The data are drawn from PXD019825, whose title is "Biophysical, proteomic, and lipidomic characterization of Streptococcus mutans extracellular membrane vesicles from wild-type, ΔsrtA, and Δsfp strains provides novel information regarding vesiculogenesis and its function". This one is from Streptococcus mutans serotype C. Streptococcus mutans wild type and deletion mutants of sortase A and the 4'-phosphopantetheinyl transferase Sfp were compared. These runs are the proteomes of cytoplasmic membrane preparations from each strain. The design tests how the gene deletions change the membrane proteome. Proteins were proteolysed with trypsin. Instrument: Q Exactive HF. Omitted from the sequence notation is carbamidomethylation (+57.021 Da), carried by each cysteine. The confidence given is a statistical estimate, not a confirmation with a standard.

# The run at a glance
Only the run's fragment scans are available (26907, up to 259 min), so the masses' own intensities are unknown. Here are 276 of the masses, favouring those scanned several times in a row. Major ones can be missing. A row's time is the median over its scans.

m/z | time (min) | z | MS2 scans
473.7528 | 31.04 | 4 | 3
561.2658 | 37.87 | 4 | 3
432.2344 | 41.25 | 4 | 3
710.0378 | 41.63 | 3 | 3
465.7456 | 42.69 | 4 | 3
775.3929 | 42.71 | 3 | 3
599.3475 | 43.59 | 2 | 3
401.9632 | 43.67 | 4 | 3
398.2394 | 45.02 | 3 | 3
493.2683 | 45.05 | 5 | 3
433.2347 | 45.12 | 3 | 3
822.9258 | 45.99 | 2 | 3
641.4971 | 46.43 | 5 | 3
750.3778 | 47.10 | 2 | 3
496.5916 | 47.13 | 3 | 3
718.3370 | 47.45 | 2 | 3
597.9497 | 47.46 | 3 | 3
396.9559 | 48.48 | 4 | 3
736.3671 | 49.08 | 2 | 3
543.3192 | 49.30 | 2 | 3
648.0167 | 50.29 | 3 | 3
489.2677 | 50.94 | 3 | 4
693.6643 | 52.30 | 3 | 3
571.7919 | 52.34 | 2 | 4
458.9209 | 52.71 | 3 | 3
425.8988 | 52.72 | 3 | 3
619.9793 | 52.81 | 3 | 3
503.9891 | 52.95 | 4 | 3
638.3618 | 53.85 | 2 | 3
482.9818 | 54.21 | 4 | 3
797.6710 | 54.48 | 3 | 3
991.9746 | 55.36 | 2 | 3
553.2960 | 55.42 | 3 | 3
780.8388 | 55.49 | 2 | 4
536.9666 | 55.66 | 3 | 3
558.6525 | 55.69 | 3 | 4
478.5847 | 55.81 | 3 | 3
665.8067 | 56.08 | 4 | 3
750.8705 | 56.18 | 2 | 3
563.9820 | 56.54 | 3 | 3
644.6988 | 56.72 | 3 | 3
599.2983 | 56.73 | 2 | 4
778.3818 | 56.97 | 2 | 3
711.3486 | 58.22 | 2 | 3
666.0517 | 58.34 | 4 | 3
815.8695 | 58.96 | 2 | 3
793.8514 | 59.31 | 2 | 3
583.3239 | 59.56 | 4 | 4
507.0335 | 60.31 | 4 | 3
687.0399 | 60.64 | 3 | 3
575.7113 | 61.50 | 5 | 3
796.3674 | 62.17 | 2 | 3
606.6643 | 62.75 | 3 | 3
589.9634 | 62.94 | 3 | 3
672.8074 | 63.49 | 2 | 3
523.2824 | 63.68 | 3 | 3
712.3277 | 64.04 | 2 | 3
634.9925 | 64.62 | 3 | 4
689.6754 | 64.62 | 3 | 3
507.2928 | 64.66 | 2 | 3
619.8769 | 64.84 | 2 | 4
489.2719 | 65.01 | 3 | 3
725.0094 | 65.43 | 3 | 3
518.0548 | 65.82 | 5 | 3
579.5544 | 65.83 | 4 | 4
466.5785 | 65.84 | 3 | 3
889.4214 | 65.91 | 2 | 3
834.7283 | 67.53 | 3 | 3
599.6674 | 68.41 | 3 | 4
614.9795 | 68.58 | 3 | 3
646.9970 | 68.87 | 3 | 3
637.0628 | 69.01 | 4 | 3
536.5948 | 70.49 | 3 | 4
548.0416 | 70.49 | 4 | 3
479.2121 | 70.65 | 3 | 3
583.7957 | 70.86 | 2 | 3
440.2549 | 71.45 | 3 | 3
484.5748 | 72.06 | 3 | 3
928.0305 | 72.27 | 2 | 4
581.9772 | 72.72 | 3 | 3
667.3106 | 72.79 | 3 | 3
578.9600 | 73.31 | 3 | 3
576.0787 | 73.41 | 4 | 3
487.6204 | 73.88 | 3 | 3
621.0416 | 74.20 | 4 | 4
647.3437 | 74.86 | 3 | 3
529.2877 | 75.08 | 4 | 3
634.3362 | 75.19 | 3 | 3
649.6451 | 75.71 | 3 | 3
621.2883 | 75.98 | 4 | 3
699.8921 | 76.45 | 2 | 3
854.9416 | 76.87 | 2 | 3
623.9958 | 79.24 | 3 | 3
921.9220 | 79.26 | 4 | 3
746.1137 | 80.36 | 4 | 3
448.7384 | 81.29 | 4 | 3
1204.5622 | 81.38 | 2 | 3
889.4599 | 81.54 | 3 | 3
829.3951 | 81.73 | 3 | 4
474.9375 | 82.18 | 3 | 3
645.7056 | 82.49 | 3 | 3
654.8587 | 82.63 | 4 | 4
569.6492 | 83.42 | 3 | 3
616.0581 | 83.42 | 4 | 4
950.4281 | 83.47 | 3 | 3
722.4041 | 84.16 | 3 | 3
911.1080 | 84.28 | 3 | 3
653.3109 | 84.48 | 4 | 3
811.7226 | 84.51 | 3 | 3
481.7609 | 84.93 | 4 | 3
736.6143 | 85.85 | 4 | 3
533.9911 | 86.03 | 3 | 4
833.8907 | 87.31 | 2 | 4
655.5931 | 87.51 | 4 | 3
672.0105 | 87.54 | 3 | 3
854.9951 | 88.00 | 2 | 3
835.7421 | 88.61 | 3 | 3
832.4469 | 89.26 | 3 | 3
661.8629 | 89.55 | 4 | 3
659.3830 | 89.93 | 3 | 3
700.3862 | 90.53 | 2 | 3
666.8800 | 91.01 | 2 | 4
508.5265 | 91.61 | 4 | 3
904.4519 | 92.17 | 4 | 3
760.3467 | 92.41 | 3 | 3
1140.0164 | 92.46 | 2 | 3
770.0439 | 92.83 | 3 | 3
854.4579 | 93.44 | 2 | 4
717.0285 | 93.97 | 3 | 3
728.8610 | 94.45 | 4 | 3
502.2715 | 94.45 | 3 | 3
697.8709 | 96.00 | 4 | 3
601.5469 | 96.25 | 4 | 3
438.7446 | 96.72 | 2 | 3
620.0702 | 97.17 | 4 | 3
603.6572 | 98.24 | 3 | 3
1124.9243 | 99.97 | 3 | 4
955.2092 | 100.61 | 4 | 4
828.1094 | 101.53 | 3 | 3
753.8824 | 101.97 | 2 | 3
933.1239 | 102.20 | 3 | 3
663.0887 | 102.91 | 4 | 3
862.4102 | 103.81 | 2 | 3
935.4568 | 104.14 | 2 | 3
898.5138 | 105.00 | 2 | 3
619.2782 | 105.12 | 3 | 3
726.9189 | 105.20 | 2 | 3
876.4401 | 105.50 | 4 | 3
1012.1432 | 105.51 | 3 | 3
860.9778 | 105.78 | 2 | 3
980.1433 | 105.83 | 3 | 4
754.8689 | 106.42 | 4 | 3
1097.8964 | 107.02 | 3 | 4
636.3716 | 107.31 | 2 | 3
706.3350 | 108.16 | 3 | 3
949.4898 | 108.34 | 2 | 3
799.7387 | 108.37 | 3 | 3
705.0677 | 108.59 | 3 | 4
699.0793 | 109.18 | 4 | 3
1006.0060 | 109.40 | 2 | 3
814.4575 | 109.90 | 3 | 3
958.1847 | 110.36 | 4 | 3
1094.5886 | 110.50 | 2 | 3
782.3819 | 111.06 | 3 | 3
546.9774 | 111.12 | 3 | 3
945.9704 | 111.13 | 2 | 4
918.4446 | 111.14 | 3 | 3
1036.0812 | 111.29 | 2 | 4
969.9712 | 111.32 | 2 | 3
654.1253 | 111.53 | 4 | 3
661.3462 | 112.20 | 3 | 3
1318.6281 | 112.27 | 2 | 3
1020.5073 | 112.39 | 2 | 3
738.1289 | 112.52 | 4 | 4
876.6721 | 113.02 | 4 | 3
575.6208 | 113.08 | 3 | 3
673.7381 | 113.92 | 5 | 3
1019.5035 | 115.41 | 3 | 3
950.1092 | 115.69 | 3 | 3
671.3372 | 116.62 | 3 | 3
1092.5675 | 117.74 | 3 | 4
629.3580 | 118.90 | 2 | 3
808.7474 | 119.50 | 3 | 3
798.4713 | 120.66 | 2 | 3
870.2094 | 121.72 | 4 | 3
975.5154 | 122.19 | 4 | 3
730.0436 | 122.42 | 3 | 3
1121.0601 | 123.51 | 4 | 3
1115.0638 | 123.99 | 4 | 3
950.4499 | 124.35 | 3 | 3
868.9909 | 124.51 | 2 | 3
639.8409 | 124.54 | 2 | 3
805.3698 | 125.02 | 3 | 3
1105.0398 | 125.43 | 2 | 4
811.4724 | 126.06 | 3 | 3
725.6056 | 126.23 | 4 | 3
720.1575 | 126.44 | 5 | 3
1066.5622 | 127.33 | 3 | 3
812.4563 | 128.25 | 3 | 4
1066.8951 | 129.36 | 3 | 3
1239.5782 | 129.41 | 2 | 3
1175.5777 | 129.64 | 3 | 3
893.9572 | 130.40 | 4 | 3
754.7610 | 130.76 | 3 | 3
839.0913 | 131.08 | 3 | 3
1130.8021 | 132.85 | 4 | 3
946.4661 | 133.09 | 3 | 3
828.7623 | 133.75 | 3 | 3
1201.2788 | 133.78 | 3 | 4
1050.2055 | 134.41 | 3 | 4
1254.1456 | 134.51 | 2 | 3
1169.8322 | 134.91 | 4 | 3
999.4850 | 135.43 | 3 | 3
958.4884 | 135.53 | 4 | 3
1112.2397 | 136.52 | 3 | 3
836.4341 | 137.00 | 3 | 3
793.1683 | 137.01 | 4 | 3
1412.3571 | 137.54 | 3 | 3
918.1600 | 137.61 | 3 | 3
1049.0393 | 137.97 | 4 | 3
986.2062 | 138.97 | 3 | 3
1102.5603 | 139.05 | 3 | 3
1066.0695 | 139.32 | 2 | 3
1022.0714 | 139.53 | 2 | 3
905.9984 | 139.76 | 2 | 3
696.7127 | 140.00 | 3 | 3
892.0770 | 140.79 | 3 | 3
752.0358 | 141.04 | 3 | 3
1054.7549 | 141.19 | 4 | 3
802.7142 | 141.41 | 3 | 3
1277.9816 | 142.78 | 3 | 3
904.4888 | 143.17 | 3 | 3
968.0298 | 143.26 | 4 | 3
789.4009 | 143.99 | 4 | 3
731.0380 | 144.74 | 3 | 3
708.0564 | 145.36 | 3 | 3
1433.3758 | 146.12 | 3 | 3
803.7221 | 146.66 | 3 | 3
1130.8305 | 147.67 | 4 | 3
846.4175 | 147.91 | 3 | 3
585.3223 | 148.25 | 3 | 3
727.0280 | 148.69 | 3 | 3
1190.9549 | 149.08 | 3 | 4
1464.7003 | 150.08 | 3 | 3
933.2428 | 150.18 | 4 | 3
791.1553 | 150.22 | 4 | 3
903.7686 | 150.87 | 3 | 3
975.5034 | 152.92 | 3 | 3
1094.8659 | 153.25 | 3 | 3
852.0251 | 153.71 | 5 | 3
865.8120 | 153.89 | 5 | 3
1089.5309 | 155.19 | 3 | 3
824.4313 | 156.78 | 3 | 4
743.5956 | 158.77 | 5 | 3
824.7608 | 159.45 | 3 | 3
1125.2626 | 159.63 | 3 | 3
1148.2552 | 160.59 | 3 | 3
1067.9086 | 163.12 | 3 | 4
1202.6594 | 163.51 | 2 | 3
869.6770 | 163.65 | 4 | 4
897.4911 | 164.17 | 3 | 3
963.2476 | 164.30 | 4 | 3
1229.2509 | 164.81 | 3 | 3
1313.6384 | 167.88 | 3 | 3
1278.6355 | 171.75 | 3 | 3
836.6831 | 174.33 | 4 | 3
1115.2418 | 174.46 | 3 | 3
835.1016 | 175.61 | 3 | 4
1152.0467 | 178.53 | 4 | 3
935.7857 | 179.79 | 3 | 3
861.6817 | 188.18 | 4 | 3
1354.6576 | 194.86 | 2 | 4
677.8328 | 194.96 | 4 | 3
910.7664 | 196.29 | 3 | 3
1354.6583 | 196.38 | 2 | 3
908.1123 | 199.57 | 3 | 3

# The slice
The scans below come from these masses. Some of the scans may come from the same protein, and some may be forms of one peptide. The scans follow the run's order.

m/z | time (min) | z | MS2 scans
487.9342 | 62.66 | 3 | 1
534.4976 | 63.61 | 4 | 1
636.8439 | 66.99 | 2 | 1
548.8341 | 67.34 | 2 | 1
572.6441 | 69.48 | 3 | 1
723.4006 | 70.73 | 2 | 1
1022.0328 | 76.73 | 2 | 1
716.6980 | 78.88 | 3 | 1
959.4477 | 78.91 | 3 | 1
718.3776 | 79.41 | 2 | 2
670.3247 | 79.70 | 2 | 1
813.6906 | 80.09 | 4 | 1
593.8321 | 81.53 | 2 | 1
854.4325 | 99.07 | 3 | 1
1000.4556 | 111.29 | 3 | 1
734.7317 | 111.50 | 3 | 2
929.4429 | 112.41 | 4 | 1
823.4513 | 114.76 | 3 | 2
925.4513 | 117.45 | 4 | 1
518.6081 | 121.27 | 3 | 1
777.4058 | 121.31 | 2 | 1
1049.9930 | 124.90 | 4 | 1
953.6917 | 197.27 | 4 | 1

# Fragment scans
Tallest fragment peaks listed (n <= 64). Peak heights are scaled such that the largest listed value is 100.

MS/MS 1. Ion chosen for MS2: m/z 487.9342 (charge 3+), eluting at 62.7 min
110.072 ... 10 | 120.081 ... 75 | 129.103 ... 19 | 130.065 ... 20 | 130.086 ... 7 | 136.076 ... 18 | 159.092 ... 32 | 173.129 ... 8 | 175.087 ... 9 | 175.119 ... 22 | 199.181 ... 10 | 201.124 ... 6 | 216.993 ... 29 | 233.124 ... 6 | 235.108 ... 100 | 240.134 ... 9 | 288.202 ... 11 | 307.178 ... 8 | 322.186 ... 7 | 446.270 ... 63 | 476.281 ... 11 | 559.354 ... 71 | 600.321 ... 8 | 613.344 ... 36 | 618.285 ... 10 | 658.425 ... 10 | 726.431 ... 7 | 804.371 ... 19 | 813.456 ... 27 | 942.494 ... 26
Annotation: [(175.119, "y1 +R"), (288.202, "y2 +L"), (446.270, "y4 +GT"), (559.354, "y5 +I"), (658.425, "y6 +V"), (618.285, "b5"), (804.371, "b6 +W"), (159.092, "imm W")]
Putative peptide: M(ox)KNVEWVIGTLR
Certainty: 99%
Also possible: nothing close
From: NAD(P)H-dependent oxidoreductase (IGS65_002795, A0AAX1K3Y3)
Likely interfering peptide: DFGSIESIHSITR (3+, m/z 487.92): y4 476.281, y5 613.344, y7 813.456, y8 942.494

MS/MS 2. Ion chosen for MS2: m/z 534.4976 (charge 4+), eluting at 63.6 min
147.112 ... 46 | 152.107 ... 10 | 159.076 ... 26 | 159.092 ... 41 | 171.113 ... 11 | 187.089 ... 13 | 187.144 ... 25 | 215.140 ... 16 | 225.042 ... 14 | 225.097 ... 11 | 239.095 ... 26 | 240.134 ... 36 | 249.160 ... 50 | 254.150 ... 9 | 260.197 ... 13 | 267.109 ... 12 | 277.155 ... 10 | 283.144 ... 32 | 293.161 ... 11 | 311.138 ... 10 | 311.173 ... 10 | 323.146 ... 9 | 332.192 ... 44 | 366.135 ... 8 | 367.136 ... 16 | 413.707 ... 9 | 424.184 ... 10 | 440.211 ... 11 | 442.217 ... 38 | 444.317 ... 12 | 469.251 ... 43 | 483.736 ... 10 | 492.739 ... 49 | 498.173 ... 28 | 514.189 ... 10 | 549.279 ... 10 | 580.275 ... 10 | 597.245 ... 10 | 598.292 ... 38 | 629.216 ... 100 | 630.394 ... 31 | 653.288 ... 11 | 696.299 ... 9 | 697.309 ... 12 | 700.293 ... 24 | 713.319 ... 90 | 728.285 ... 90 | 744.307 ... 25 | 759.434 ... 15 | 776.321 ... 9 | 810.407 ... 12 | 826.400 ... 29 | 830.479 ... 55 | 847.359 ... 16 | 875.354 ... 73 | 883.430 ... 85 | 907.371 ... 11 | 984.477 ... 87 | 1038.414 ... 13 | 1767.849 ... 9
Annotation: [(147.112, "y1 +K"), (332.192, "y3 +GQ"), (469.251, "y4 +H"), (598.292, "y5 +E"), (713.319, "y6 +D"), (826.400, "y7 +L"), (413.707, "y7 2+"), (883.430, "y8 +G"), (442.217, "y8 2+"), (984.477, "y9 +T"), (492.739, "y9 2+"), (549.279, "y10 2+ +L"), (514.189, "b4"), (629.216, "b5 +D"), (728.285, "b6 +V"), (875.354, "b7 +F"), (1038.414, "b8 +Y"), (580.275, "y5-H2O"), (696.299, "y6-NH3"), (483.736, "y9-H2O 2+"), (700.293, "a6"), (847.359, "a7"), (159.076, "internal TG"), (171.113, "internal GL"), (187.144, "internal LT-CO"), (215.140, "internal LT"), (249.160, "internal YL-CO"), (267.109, "internal EH"), (277.155, "internal YL"), (283.144, "internal FY-CO"), (311.138, "internal FY"), (323.146, "internal HGQ"), (367.136, "internal NHD"), (498.173, "internal MNHD")]
Putative peptide: MMNHDVFYLTGLDEHGQK
Certainty: 99%
Also possible: nothing close
From: Methionine--tRNA ligase (metS, Q8DSW8)

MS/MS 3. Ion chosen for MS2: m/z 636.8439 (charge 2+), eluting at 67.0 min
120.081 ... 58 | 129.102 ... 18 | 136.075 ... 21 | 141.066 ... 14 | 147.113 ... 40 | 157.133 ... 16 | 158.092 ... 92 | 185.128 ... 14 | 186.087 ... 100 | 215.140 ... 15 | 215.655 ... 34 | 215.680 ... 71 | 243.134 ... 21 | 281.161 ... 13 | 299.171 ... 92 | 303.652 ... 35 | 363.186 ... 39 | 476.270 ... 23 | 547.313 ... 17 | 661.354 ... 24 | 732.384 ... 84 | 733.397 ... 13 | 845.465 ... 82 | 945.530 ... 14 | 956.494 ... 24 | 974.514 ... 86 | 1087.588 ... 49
Annotation: [(147.113, "y1 +K"), (363.186, "y3 +SE"), (476.270, "y4 +L"), (547.313, "y5 +A"), (661.354, "y6 +N"), (732.384, "y7 +A"), (845.465, "y8 +L"), (974.514, "y9 +E"), (1087.588, "y10 +L"), (186.087, "b2 +NA"), (299.171, "b3 +L"), (129.102, "y1-H2O"), (956.494, "y9-H2O"), (281.161, "b3-H2O"), (158.092, "a2"), (157.133, "internal AL-CO"), (185.128, "internal AL"), (215.140, "internal LE-CO"), (243.134, "internal LE")]
Putative peptide: NALELANALSEK
Certainty: 99%
Also possible: nothing close
From: Serine/threonine-protein kinase MRCK beta (SMU_1158c, Q8DU01)

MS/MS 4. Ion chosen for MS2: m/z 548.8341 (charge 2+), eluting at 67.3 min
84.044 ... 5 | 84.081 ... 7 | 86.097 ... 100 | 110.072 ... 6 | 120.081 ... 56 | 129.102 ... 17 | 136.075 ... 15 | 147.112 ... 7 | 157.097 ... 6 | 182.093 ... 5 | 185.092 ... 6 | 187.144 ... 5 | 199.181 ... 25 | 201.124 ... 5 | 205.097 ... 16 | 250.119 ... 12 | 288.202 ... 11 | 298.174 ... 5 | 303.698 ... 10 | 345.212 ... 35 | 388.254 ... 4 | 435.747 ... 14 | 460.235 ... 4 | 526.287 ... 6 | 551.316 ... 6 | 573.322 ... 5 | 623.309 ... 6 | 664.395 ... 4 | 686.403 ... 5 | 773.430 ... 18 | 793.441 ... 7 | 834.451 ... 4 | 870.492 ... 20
Annotation: [(147.112, "y1 +K"), (345.212, "y3 +PT"), (460.235, "y4 +D"), (573.322, "y5 +I"), (686.403, "y6 +I"), (773.430, "y7 +S"), (870.492, "y8 +P"), (435.747, "y8 2+"), (129.102, "y1-H2O"), (199.181, "a2"), (157.097, "internal PS-CO"), (185.092, "internal PS"), (201.124, "internal SI"), (298.174, "internal LPS"), (526.287, "internal PSIID"), (84.081, "imm K-NH3"), (86.097, "imm L/I")]
Putative peptide: ILPSIIDPTK
Certainty: 99%
Also possible: nothing close
From: YbbR-like domain-containing protein (SMU_1427c, Q8DTC5)

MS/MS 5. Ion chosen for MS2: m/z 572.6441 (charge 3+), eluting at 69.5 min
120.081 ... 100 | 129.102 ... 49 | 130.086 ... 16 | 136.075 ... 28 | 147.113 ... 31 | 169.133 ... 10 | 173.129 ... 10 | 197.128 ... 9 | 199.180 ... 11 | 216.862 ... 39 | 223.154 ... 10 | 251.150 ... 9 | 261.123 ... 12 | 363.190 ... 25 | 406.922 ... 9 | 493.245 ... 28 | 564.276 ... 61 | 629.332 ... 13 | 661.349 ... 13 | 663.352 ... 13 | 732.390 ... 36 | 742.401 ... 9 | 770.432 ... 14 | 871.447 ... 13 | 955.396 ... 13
Against scan 3, this peptide measures about 443.24 Da heavier. The peaks in common include scan 3's y1, y3, y6 and y7. Moved by the same mass: that scan's b2 to 629.332 (b6 here), b3 to 742.401 (b7 here).
Annotation: [(147.113, "y1 +K"), (363.190, "y3 +SE"), (661.349, "y6 +NAL"), (732.390, "y7 +A"), (629.332, "b6"), (742.401, "b7 +L"), (871.447, "b8 +E"), (129.102, "y1-H2O"), (130.086, "y1-NH3"), (173.129, "a2")]
Putative peptide: LSDKNALELANALSEK
Certainty: 90%
Also possible: nothing close
From: Serine/threonine-protein kinase MRCK beta (SMU_1158c, Q8DU01)

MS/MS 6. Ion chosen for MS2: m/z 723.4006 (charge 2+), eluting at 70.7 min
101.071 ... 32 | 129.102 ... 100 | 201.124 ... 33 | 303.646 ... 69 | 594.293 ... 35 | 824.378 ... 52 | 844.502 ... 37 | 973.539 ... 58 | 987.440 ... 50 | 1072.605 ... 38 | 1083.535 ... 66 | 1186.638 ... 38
Annotation: [(844.502, "y7"), (973.539, "y8 +E"), (1072.605, "y9 +V"), (1186.638, "y10 +N")]
Putative peptide: MKNVEWVIGTLR
Certainty: 90%
Also possible: nothing close
From: NAD(P)H-dependent oxidoreductase (IGS65_002795, A0AAX1K3Y3)

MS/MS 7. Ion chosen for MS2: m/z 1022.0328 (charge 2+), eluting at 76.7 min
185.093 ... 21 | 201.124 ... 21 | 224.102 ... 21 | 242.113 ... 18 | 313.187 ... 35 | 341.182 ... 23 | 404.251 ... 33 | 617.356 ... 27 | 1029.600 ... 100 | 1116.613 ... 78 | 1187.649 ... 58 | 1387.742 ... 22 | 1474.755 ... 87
Annotation: [(404.251, "y4"), (617.356, "y6 +NV"), (1029.600, "y10"), (1116.613, "y11 +S"), (1187.649, "y12 +A"), (1387.742, "y14 +AE"), (1474.755, "y15 +S"), (201.124, "a2"), (224.102, "internal PSG-H2O"), (242.113, "internal PSG")]
Putative peptide: DLPSGVSAEASPTTINVTVGK
Certainty: 90%
Also possible: nothing close
From: YbbR-like domain-containing protein (SMU_1427c, Q8DTC5)

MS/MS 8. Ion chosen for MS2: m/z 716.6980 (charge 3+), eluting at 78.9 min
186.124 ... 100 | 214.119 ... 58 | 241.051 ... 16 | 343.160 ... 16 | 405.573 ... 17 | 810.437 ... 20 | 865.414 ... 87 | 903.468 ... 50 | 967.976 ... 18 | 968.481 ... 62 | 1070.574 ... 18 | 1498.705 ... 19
Annotation: [(865.414, "y7"), (810.437, "y14 2+"), (903.468, "y15 2+ +W"), (967.976, "y16 2+ +E"), (214.119, "b2 +NV"), (343.160, "b3 +E"), (186.124, "a2")]
Putative peptide: NVEWVIGTLRN(deam)GNQEYVR
Certainty: 55%
Also possible: nothing close
From: NAD(P)H-dependent oxidoreductase (IGS65_002795, A0AAX1K3Y3), if the peptide is right

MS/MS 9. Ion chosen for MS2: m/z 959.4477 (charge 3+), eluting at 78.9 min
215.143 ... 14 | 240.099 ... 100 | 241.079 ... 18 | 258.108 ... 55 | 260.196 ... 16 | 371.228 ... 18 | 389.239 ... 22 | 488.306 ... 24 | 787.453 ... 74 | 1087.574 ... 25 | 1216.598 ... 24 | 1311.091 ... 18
Annotation: [(260.196, "y2 +LK"), (389.239, "y3 +E"), (488.306, "y4 +V"), (787.453, "y7 +PTT"), (1087.574, "y9 +WN"), (258.108, "b2 +EQ"), (371.228, "y3-H2O"), (240.099, "b2-H2O"), (241.079, "b2-NH3")]
Putative peptide: EQMGDNSAIAQEEEKEWNPTTVELK
Certainty: 90%
Also possible: nothing close
From: Methionine--tRNA ligase (metS, Q8DSW8)

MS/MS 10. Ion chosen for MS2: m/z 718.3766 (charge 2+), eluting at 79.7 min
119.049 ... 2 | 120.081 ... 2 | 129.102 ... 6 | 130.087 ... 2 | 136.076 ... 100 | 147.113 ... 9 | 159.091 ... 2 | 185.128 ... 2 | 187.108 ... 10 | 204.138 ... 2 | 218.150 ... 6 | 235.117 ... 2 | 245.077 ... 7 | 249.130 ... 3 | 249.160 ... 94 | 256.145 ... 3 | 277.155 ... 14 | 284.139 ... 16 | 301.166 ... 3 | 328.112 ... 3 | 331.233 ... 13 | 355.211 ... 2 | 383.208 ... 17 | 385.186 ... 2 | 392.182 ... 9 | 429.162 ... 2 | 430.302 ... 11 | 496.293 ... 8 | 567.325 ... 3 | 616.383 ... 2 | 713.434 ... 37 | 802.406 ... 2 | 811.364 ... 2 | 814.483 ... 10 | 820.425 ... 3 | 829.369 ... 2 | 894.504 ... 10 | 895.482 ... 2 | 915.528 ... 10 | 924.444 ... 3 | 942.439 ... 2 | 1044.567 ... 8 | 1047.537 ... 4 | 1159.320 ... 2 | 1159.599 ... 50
Annotation: [(147.113, "y1 +K"), (218.150, "y2 +A"), (331.233, "y3 +L"), (430.302, "y4 +V"), (616.383, "y5 +W"), (713.434, "y6 +P"), (814.483, "y7 +T"), (915.528, "y8 +T"), (1044.567, "y9 +E"), (1159.599, "y10 +D"), (277.155, "b2 +YI"), (392.182, "b3 +D"), (129.102, "y1-H2O"), (130.087, "y1-NH3"), (249.160, "a2"), (185.128, "internal LA"), (245.077, "internal DE"), (256.145, "internal PW-CO"), (284.139, "internal PW"), (383.208, "internal PWV"), (385.186, "internal TPW"), (496.293, "internal PWVL"), (567.325, "internal PWVLA"), (136.076, "imm Y"), (159.091, "imm W")]
Putative peptide: YIDETTPWVLAK
Certainty: 99%
Also possible: nothing close
From: Methionine--tRNA ligase (metS, Q8DSW8)

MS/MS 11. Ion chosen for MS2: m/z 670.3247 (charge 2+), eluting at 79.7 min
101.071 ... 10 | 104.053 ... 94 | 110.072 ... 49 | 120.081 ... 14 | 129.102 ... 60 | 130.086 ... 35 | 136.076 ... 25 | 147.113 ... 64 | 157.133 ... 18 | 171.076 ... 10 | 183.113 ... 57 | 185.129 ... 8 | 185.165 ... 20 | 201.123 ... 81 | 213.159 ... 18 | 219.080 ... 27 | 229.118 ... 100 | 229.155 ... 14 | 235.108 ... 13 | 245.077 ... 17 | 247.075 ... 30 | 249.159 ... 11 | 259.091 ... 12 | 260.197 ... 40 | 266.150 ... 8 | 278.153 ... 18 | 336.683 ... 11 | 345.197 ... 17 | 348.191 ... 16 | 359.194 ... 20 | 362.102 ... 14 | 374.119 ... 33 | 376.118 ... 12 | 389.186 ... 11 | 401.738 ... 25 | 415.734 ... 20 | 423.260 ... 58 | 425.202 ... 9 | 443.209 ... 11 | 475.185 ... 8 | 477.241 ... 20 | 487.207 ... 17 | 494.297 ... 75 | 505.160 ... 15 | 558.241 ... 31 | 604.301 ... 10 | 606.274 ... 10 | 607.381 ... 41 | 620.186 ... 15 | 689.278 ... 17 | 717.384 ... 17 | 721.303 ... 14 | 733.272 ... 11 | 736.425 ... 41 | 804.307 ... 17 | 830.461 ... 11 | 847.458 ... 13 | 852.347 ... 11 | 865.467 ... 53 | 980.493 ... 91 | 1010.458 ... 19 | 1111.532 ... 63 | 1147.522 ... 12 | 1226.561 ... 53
Annotation: [(147.113, "y1 +K"), (260.197, "y2 +I"), (423.260, "y3 +Y"), (494.297, "y4 +A"), (607.381, "y5 +I"), (736.425, "y6 +E"), (865.467, "y7 +E"), (980.493, "y8 +D"), (1111.532, "y9 +M"), (1226.561, "y10 +D"), (229.118, "b2 +LD"), (475.185, "b4 +MD"), (733.272, "b6 +EE"), (129.102, "y1-H2O"), (130.086, "y1-NH3"), (847.458, "y7-H2O"), (201.123, "a2"), (157.133, "internal IA-CO"), (185.129, "internal IA"), (219.080, "internal DM-CO"), (235.108, "internal AY"), (245.077, "internal DE"), (247.075, "internal DM"), (259.091, "internal EE"), (348.191, "internal IAY"), (362.102, "internal DMD"), (374.119, "internal DEE"), (376.118, "internal MDE"), (487.207, "internal DEEI"), (505.160, "internal MDEE"), (104.053, "imm M"), (136.076, "imm Y")]
Putative peptide: LDMDEEIAYIK
Certainty: 99%
Also possible: nothing close
From: Methionine--tRNA ligase (metS, Q8DSW8)

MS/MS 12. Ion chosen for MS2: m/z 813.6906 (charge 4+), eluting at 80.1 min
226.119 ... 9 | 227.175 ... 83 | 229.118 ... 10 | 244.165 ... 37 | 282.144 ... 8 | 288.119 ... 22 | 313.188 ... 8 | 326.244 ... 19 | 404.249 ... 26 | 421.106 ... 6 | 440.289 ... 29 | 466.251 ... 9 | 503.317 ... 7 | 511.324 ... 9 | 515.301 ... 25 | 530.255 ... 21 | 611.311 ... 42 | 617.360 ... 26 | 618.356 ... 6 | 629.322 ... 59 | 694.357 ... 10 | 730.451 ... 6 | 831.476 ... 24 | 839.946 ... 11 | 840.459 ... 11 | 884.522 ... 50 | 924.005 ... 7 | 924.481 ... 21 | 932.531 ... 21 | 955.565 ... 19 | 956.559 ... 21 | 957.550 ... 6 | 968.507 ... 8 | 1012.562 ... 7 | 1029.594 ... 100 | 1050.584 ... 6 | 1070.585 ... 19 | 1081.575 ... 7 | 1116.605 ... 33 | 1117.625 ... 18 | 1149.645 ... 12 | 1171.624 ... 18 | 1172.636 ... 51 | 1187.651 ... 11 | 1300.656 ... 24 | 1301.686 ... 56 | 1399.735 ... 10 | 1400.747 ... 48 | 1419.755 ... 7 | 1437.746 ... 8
Compared with scan 7, the neutral mass is about 1208.68 Da heavier. Recurring here: scan 7's y4, y6, y10, y11 and y12.
Annotation: [(404.249, "y4"), (503.317, "y5 +V"), (617.360, "y6 +N"), (730.451, "y7 +I"), (932.531, "y9 +TT"), (1029.594, "y10 +P"), (515.301, "y10 2+"), (1116.605, "y11 +S"), (1187.651, "y12 +A"), (288.119, "b3 +EGT"), (530.255, "b5 +NK"), (629.322, "b6 +V"), (968.507, "b9 +PLE"), (1081.575, "b10 +I"), (839.946, "b16 2+"), (1012.562, "y10-NH3"), (611.311, "b6-H2O"), (924.005, "b18-H2O 2+"), (924.481, "b18-NH3 2+"), (229.118, "internal DL")]
Putative peptide: EGTNKVPLEIKDLPSGVSAEASPTTINVTVGK
Certainty: 90%
Also possible: nothing close
From: YbbR-like domain-containing protein (SMU_1427c, Q8DTC5)
Likely interfering peptide: ILVETDAPYLAPVPK (2+, m/z 813.46): b2 227.175, y2 244.165, b3 326.244, y5 511.324, y8 884.522, y10 1070.585, y11 1171.624, y13 1399.735

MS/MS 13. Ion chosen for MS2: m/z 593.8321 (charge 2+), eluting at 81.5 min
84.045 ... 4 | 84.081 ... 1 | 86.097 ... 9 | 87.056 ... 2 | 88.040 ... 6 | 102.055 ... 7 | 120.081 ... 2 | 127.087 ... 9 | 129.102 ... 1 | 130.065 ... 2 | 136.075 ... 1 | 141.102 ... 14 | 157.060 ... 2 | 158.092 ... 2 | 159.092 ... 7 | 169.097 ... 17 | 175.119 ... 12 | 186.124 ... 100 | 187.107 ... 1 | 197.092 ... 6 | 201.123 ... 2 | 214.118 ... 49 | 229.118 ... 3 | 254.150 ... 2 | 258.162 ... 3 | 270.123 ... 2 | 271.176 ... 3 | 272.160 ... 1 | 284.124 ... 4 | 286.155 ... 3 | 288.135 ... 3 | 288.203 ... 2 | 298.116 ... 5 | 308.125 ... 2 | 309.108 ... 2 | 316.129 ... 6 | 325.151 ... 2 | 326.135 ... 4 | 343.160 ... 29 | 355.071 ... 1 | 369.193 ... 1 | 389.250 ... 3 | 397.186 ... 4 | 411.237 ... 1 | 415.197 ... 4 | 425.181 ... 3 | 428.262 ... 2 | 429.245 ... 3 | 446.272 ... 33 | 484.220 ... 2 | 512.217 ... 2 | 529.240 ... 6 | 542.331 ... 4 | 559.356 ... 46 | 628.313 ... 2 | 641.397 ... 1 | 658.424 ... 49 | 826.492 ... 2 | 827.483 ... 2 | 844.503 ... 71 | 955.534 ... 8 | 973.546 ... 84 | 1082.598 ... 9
Against scan 1, the neutral mass is about 275.13 Da lighter. Shared peaks include that scan's y1, y2, y4, y5 and y6. Shifted by that mass: scan 1's b5 to 343.160 (b3 here), b6 to 529.240 (b4 here).
Annotation: [(175.119, "y1 +R"), (288.203, "y2 +L"), (389.250, "y3 +T"), (446.272, "y4 +G"), (559.356, "y5 +I"), (658.424, "y6 +V"), (844.503, "y7 +W"), (973.546, "y8 +E"), (214.118, "b2 +NV"), (343.160, "b3 +E"), (529.240, "b4 +W"), (628.313, "b5 +V"), (158.092, "y1-NH3"), (271.176, "y2-NH3"), (428.262, "y4-H2O"), (429.245, "y4-NH3"), (542.331, "y5-NH3"), (641.397, "y6-NH3"), (826.492, "y7-H2O"), (827.483, "y7-NH3"), (955.534, "y8-H2O"), (197.092, "b2-NH3"), (325.151, "b3-H2O"), (326.135, "b3-NH3"), (512.217, "b4-NH3"), (87.056, "a1"), (186.124, "a2"), (201.123, "internal VE-CO"), (229.118, "internal VE"), (254.150, "internal IGT-H2O"), (258.162, "internal WV-CO"), (272.160, "internal IGT"), (286.155, "internal WV"), (288.135, "internal EW-CO"), (298.116, "internal EW-H2O"), (316.129, "internal EW"), (397.186, "internal VEW-H2O"), (415.197, "internal VEW"), (84.045, "imm E-H2O"), (86.097, "imm L/I"), (102.055, "imm E"), (159.092, "imm W")]
Putative peptide: NVEWVIGTLR
Certainty: 99%
Also possible: nothing close
From: NAD(P)H-dependent oxidoreductase (IGS65_002795, A0AAX1K3Y3)

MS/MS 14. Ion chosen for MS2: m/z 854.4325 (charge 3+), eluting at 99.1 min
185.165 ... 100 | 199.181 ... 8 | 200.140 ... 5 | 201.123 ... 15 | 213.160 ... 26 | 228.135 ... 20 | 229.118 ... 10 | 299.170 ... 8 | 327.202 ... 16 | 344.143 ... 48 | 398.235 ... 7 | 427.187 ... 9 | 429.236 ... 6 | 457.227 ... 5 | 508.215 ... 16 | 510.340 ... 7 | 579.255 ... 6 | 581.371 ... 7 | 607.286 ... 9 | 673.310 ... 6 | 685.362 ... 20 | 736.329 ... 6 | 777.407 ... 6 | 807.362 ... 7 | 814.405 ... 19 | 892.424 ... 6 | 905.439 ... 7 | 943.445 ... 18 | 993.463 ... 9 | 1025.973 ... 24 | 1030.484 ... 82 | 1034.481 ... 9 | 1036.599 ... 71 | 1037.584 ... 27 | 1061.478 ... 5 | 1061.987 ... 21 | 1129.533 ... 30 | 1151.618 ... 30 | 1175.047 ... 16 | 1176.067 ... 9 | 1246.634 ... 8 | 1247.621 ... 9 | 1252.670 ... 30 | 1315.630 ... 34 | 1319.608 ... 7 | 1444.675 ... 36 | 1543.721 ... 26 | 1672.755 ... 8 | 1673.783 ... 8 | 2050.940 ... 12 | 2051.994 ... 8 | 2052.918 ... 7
Annotation: [(685.362, "y5"), (814.405, "y6 +E"), (943.445, "y7 +E"), (1030.484, "y8 +S"), (1129.533, "y9 +V"), (1315.630, "y10 +W"), (1444.675, "y11 +E"), (1543.721, "y12 +V"), (1672.755, "y13 +E"), (905.439, "y14 2+ +H"), (2050.940, "y17 +PSG"), (1025.973, "y17 2+"), (1061.478, "y18 2+ +A"), (1175.047, "y21 2+ +GGI"), (213.160, "b2 +VI"), (327.202, "b4 +GG"), (1246.634, "b13"), (185.165, "a2"), (201.123, "internal EV-CO"), (228.135, "internal IGG"), (229.118, "internal EV"), (299.170, "internal GGIA"), (508.215, "internal PSGHE")]
Putative peptide: VIGGIAPSGHEVEWVSEESYFLR
Certainty: 90%
Also possible: nothing close
From: Methionine--tRNA ligase (metS, Q8DSW8)

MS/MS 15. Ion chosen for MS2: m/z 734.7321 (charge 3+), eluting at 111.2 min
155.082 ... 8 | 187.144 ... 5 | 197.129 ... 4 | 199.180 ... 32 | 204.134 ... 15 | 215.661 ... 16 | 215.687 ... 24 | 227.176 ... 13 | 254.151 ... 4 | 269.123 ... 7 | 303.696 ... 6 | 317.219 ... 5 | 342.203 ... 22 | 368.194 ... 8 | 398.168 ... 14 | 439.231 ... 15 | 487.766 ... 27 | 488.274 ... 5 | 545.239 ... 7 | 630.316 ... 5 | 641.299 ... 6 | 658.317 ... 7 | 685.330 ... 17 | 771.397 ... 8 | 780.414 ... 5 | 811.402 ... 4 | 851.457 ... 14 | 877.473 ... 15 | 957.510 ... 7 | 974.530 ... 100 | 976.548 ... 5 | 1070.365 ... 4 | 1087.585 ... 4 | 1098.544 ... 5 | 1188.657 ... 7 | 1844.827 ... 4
Annotation: [(204.134, "y2 +GK"), (317.219, "y3 +L"), (877.473, "y8"), (974.530, "y9 +P"), (487.766, "y9 2+"), (1188.657, "y11 +TL"), (227.176, "b2 +IL"), (342.203, "b3 +D"), (780.414, "b8"), (851.457, "b9 +A"), (957.510, "y9-NH3"), (1098.544, "b11-NH3"), (199.180, "a2"), (155.082, "internal PG"), (254.151, "internal PGV"), (269.123, "internal PGN"), (368.194, "internal PGVN"), (398.168, "internal PGNE"), (439.231, "internal PGVNA"), (658.317, "internal PGNEFL")]
Putative peptide: ILDAPGVNAYTLPGNEFLLGK
Certainty: 90%
Also possible: nothing close
From: NAD(P)H-dependent oxidoreductase (IGS65_002795, A0AAX1K3Y3)

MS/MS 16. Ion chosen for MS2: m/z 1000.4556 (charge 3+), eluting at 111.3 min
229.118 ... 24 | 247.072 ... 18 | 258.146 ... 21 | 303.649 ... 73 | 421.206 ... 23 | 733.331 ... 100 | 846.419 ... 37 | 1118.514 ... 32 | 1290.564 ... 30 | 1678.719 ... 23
Annotation: [(733.331, "y6"), (846.419, "y7 +I"), (1118.514, "y10 +NSA"), (1290.564, "y12 +GD"), (1678.719, "y15 +EQM"), (229.118, "b2 +LD"), (258.146, "y2-H2O"), (247.072, "internal DM")]
Putative peptide: LDMDEEIAYIKEQMGDNSAIAQEEEK
Certainty: 60%
Also possible: nothing close
From: Methionine--tRNA ligase (metS, Q8DSW8), if the peptide is right

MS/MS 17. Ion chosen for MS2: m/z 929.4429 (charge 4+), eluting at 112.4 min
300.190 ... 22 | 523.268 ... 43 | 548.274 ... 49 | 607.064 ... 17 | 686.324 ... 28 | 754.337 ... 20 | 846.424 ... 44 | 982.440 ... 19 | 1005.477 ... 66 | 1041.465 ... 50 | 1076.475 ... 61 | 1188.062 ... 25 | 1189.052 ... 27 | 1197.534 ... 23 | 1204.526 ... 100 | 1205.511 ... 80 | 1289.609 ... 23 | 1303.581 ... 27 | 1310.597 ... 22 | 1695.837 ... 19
Annotation: [(548.274, "y5"), (1204.526, "y11"), (1303.581, "y12 +V"), (1188.062, "y21 2+"), (300.190, "b3 +SVL")]
Putative peptide: SVLEWLSCEVHPFENKPVM(ox)IVGASYYDQGTSR
Certainty: 60%
Also possible: nothing close
From: NAD(P)H-dependent oxidoreductase (IGS65_002795, A0AAX1K3Y3), if the peptide is right

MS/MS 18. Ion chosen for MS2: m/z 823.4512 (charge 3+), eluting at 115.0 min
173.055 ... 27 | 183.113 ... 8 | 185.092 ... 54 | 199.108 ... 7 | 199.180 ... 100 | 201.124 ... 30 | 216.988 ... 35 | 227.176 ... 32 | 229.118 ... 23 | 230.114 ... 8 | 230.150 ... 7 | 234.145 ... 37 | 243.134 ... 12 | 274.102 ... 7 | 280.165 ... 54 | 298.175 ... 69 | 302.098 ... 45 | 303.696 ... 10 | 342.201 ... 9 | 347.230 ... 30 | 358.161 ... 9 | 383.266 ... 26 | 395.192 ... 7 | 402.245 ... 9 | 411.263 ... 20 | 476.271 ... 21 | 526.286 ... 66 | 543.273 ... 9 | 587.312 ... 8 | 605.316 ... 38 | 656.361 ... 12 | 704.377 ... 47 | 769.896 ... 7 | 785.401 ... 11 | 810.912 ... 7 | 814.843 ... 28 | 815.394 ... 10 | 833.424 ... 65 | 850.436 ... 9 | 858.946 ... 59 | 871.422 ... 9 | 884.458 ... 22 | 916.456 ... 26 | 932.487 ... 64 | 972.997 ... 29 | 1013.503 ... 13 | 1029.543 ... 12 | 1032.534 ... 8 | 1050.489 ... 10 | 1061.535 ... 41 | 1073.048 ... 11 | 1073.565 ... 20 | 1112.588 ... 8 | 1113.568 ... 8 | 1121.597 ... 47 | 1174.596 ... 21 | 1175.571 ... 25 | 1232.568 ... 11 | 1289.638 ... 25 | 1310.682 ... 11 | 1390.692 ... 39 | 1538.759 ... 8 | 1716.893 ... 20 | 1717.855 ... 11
Annotation: [(234.145, "y2 +SK"), (347.230, "y3 +L"), (476.271, "y4 +E"), (605.316, "y5 +E"), (704.377, "y6 +V"), (833.424, "y7 +E"), (932.487, "y8 +V"), (1061.535, "y9 +E"), (1289.638, "y11 +DL"), (1390.692, "y12 +T"), (1716.893, "y15 +PTK"), (858.946, "y15 2+"), (916.456, "y16 2+ +D"), (972.997, "y17 2+ +I"), (1029.543, "y18 2+ +I"), (1073.048, "y19 2+ +S"), (1121.597, "y20 2+ +P"), (227.176, "b2 +IL"), (411.263, "b4 +PS"), (587.312, "y5-H2O"), (850.436, "y15-NH3 2+"), (1112.588, "y20-H2O 2+"), (199.180, "a2"), (383.266, "a4"), (183.113, "internal SI-H2O"), (185.092, "internal PS"), (199.108, "internal PT"), (201.124, "internal SI"), (229.118, "internal ID"), (230.150, "internal TK"), (243.134, "internal LE"), (280.165, "internal LPS-H2O"), (298.175, "internal LPS"), (342.201, "internal IID"), (358.161, "internal DLE"), (526.286, "internal PSIID"), (543.273, "internal PTKTD"), (656.361, "internal PTKTDL")]
Putative peptide: ILPSIIDPTKTDLEVEVEELSK
Certainty: 99%
Also possible: nothing close
From: YbbR-like domain-containing protein (SMU_1427c, Q8DTC5)

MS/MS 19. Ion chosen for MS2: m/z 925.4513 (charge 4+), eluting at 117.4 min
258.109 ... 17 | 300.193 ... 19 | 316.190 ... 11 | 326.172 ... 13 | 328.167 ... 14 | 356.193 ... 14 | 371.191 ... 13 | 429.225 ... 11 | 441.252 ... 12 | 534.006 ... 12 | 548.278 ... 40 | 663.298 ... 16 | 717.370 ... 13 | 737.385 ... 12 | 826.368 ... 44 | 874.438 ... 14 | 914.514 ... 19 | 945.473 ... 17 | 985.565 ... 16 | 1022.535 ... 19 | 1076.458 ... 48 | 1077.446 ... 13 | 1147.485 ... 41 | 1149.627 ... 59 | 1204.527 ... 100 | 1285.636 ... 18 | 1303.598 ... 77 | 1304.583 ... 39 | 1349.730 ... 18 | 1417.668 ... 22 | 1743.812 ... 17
Annotation: [(548.278, "y5"), (663.298, "y6 +D"), (826.368, "y7 +Y"), (1076.458, "y9 +SY"), (1147.485, "y10 +A"), (1204.527, "y11 +G"), (1303.598, "y12 +V"), (1743.812, "y16"), (300.193, "b3 +SVL"), (328.167, "internal PVM"), (441.252, "internal PVMI")]
Putative peptide: SVLEWLSCEVHPFENKPVMIVGASYYDQGTSR
Certainty: 90%
Also possible: nothing close
From: NAD(P)H-dependent oxidoreductase (IGS65_002795, A0AAX1K3Y3)

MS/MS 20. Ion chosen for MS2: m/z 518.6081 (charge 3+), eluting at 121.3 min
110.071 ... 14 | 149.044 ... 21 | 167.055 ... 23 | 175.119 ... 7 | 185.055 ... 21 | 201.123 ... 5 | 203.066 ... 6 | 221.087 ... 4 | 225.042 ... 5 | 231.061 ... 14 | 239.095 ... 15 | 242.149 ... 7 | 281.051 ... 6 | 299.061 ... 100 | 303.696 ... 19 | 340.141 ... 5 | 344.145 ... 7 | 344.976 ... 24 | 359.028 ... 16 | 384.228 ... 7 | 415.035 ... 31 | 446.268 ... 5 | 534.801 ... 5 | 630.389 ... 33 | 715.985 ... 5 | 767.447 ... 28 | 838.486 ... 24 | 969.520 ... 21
Annotation: [(175.119, "y1 +R"), (446.268, "y4 +ASL"), (630.389, "y6 +LA"), (767.447, "y7 +H"), (384.228, "y7 2+"), (838.486, "y8 +A"), (969.520, "y9 +M"), (534.801, "y10 2+ +V"), (231.061, "b2 +DD"), (344.145, "b3 +L"), (203.066, "a2"), (242.149, "internal AAV"), (340.141, "internal MAH"), (110.071, "imm H")]
Putative peptide: DDLAAVMAHLAASLR
Certainty: 99%
Also possible: nothing close
From: Methionine--tRNA ligase (metS, Q8DSW8)

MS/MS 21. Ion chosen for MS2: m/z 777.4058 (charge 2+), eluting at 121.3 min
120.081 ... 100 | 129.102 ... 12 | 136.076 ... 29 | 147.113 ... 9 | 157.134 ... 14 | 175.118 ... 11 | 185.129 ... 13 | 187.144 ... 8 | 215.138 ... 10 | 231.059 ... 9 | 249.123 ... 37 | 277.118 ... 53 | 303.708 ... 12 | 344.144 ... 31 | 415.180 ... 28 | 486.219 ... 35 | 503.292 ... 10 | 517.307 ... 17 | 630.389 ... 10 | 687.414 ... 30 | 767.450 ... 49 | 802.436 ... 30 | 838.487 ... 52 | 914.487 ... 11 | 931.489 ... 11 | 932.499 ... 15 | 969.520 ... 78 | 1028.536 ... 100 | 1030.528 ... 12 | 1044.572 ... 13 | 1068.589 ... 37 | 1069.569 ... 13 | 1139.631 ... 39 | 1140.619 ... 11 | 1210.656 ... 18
Same neutral mass as scan 20, at another charge and at about the same time. The peaks in common include that scan's b2, b3, y1, y6, y7, y8 and y9.
Annotation: [(175.118, "y1 +R"), (517.307, "y5"), (630.389, "y6 +L"), (767.450, "y7 +H"), (838.487, "y8 +A"), (969.520, "y9 +M"), (1068.589, "y10 +V"), (1139.631, "y11 +A"), (1210.656, "y12 +A"), (231.059, "b2 +DD"), (344.144, "b3 +L"), (415.180, "b4 +A"), (486.219, "b5 +A"), (157.134, "internal LA-CO"), (185.129, "internal LA")]
Putative peptide: DDLAAVMAHLAASLR
Certainty: 99%
Also possible: nothing close
From: Methionine--tRNA ligase (metS, Q8DSW8)

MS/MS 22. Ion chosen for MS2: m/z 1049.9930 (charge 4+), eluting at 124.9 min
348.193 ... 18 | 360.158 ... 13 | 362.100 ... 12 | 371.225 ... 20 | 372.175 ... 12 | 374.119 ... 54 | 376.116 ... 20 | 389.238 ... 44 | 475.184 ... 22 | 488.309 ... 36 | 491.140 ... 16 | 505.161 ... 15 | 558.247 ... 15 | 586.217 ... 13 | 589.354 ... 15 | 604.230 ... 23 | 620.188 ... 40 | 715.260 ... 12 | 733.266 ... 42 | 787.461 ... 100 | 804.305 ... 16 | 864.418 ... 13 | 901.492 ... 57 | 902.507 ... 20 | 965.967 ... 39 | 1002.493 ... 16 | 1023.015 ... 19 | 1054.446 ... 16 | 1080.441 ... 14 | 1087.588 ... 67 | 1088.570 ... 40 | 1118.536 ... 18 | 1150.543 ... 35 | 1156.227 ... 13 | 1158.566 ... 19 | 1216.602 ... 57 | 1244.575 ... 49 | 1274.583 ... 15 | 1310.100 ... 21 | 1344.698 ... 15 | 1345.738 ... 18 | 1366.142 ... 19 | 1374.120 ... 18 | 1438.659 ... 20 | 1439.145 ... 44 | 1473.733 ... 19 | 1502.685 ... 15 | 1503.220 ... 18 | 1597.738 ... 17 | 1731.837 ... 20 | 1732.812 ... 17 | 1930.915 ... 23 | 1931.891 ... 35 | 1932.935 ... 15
Relative to scan 9, this peptide measures about 1320.62 Da heavier. Shared peaks include that scan's y3, y4, y7 and y9.
Annotation: [(389.238, "y3 +ELK"), (488.309, "y4 +V"), (589.354, "y5 +T"), (787.461, "y7 +PT"), (901.492, "y8 +N"), (1087.588, "y9 +W"), (1216.602, "y10 +E"), (1344.698, "y11 +K"), (1473.733, "y12 +E"), (1731.837, "y14 +EE"), (1930.915, "y16 +AQ"), (965.967, "y16 2+"), (1158.566, "y20 2+"), (1244.575, "y22 2+ +GD"), (1310.100, "y23 2+ +M"), (1374.120, "y24 2+ +Q"), (1438.659, "y25 2+ +E"), (1502.685, "y26 2+ +K"), (1732.812, "y30 2+"), (360.158, "b3 +LDM"), (475.184, "b4 +D"), (604.230, "b5 +E"), (733.266, "b6 +E"), (1080.441, "b9 +IAY"), (371.225, "y3-H2O"), (586.217, "b5-H2O"), (715.260, "b6-H2O"), (362.100, "internal DMD"), (372.175, "internal EEI"), (374.119, "internal DEE"), (376.116, "internal MDE"), (491.140, "internal DMDE")]
Putative peptide: LDMDEEIAYIKEQMGDNSAIAQEEEKEWNPTTVELK
Certainty: 99%
Also possible: nothing close
From: Methionine--tRNA ligase (metS, Q8DSW8)

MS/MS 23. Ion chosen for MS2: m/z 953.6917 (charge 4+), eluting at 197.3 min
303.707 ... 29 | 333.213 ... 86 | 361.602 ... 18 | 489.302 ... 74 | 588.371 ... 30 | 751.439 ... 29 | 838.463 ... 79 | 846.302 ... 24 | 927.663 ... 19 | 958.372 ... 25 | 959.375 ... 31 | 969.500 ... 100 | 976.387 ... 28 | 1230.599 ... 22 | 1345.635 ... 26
Annotation: [(333.213, "y3 +VSK"), (489.302, "y5 +GV"), (588.371, "y6 +V"), (751.439, "y7 +Y"), (838.463, "y8 +S"), (969.500, "y9 +M"), (1230.599, "y11 +NF"), (1345.635, "y12 +D"), (976.387, "b9"), (846.302, "b8-NH3"), (958.372, "b9-H2O"), (959.375, "b9-NH3")]
Putative peptide: EAFDDNGNIINQGTVDFLETCLDNFMSYVGVVSK
Certainty: 90%
Also possible: nothing close
From: NAD(P)H-dependent oxidoreductase (IGS65_002795, A0AAX1K3Y3)

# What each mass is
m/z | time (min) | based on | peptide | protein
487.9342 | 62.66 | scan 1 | M(ox)KNVEWVIGTLR | NAD(P)H-dependent oxidoreductase (A0AAX1K3Y3)
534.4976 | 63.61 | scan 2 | MMNHDVFYLTGLDEHGQK | metS
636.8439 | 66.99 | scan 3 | NALELANALSEK | Serine/threonine-protein kinase MRCK beta (Q8DU01)
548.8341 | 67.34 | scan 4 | ILPSIIDPTK | YbbR-like domain-containing protein (Q8DTC5)
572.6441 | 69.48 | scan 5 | LSDKNALELANALSEK | Serine/threonine-protein kinase MRCK beta (Q8DU01)
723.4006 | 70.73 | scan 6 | MKNVEWVIGTLR | NAD(P)H-dependent oxidoreductase (A0AAX1K3Y3)
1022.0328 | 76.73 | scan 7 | DLPSGVSAEASPTTINVTVGK | YbbR-like domain-containing protein (Q8DTC5)
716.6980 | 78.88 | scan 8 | NVEWVIGTLRN(deam)GNQEYVR (uncertain) | NAD(P)H-dependent oxidoreductase (A0AAX1K3Y3), if the peptide is right
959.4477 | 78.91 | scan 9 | EQMGDNSAIAQEEEKEWNPTTVELK | metS
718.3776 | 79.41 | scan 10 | YIDETTPWVLAK | metS
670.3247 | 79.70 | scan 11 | LDMDEEIAYIK | metS
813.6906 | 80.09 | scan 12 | EGTNKVPLEIKDLPSGVSAEASPTTINVTVGK | YbbR-like domain-containing protein (Q8DTC5)
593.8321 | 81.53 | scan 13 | NVEWVIGTLR | NAD(P)H-dependent oxidoreductase (A0AAX1K3Y3)
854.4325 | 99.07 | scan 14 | VIGGIAPSGHEVEWVSEESYFLR | metS
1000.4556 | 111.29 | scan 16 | LDMDEEIAYIKEQMGDNSAIAQEEEK (uncertain) | metS, if the peptide is right
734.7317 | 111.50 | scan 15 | ILDAPGVNAYTLPGNEFLLGK | NAD(P)H-dependent oxidoreductase (A0AAX1K3Y3)
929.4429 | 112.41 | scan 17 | SVLEWLSCEVHPFENKPVM(ox)IVGASYYDQGTSR (uncertain) | NAD(P)H-dependent oxidoreductase (A0AAX1K3Y3), if the peptide is right
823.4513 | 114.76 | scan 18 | ILPSIIDPTKTDLEVEVEELSK | YbbR-like domain-containing protein (Q8DTC5)
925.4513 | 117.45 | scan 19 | SVLEWLSCEVHPFENKPVMIVGASYYDQGTSR | NAD(P)H-dependent oxidoreductase (A0AAX1K3Y3)
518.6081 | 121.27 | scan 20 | DDLAAVMAHLAASLR | metS
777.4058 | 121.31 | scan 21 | DDLAAVMAHLAASLR | metS
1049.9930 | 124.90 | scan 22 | LDMDEEIAYIKEQMGDNSAIAQEEEKEWNPTTVELK | metS
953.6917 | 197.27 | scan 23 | EAFDDNGNIINQGTVDFLETCLDNFMSYVGVVSK | NAD(P)H-dependent oxidoreductase (A0AAX1K3Y3)

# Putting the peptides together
- Scans 1, 6, 13, 15, 19 and 23: 5 peptides of NAD(P)H-dependent oxidoreductase (IGS65_002795, A0AAX1K3Y3). These scans cover residues 86-117, 125-145, 148-181 and 300-311 of its 418 residues. Scans 8 and 17 may belong here too.
- Scans 2, 9, 10, 11, 14, 20, 21 and 22: 7 peptides of Methionine--tRNA ligase (metS, Q8DSW8). These scans cover residues 40-57, 152-174, 436-447, 453-467 and 521-556 of its 669 residues. Scan 16 may belong here too.
- Scans 3 and 5: 2 peptides of Serine/threonine-protein kinase MRCK beta (SMU_1158c, Q8DU01). These scans cover residues 76-91 of its 418 residues.
- Scans 4, 7, 12 and 18: 4 peptides of YbbR-like domain-containing protein (SMU_1427c, Q8DTC5). These scans cover residues 106-137 and 214-235 of its 318 residues.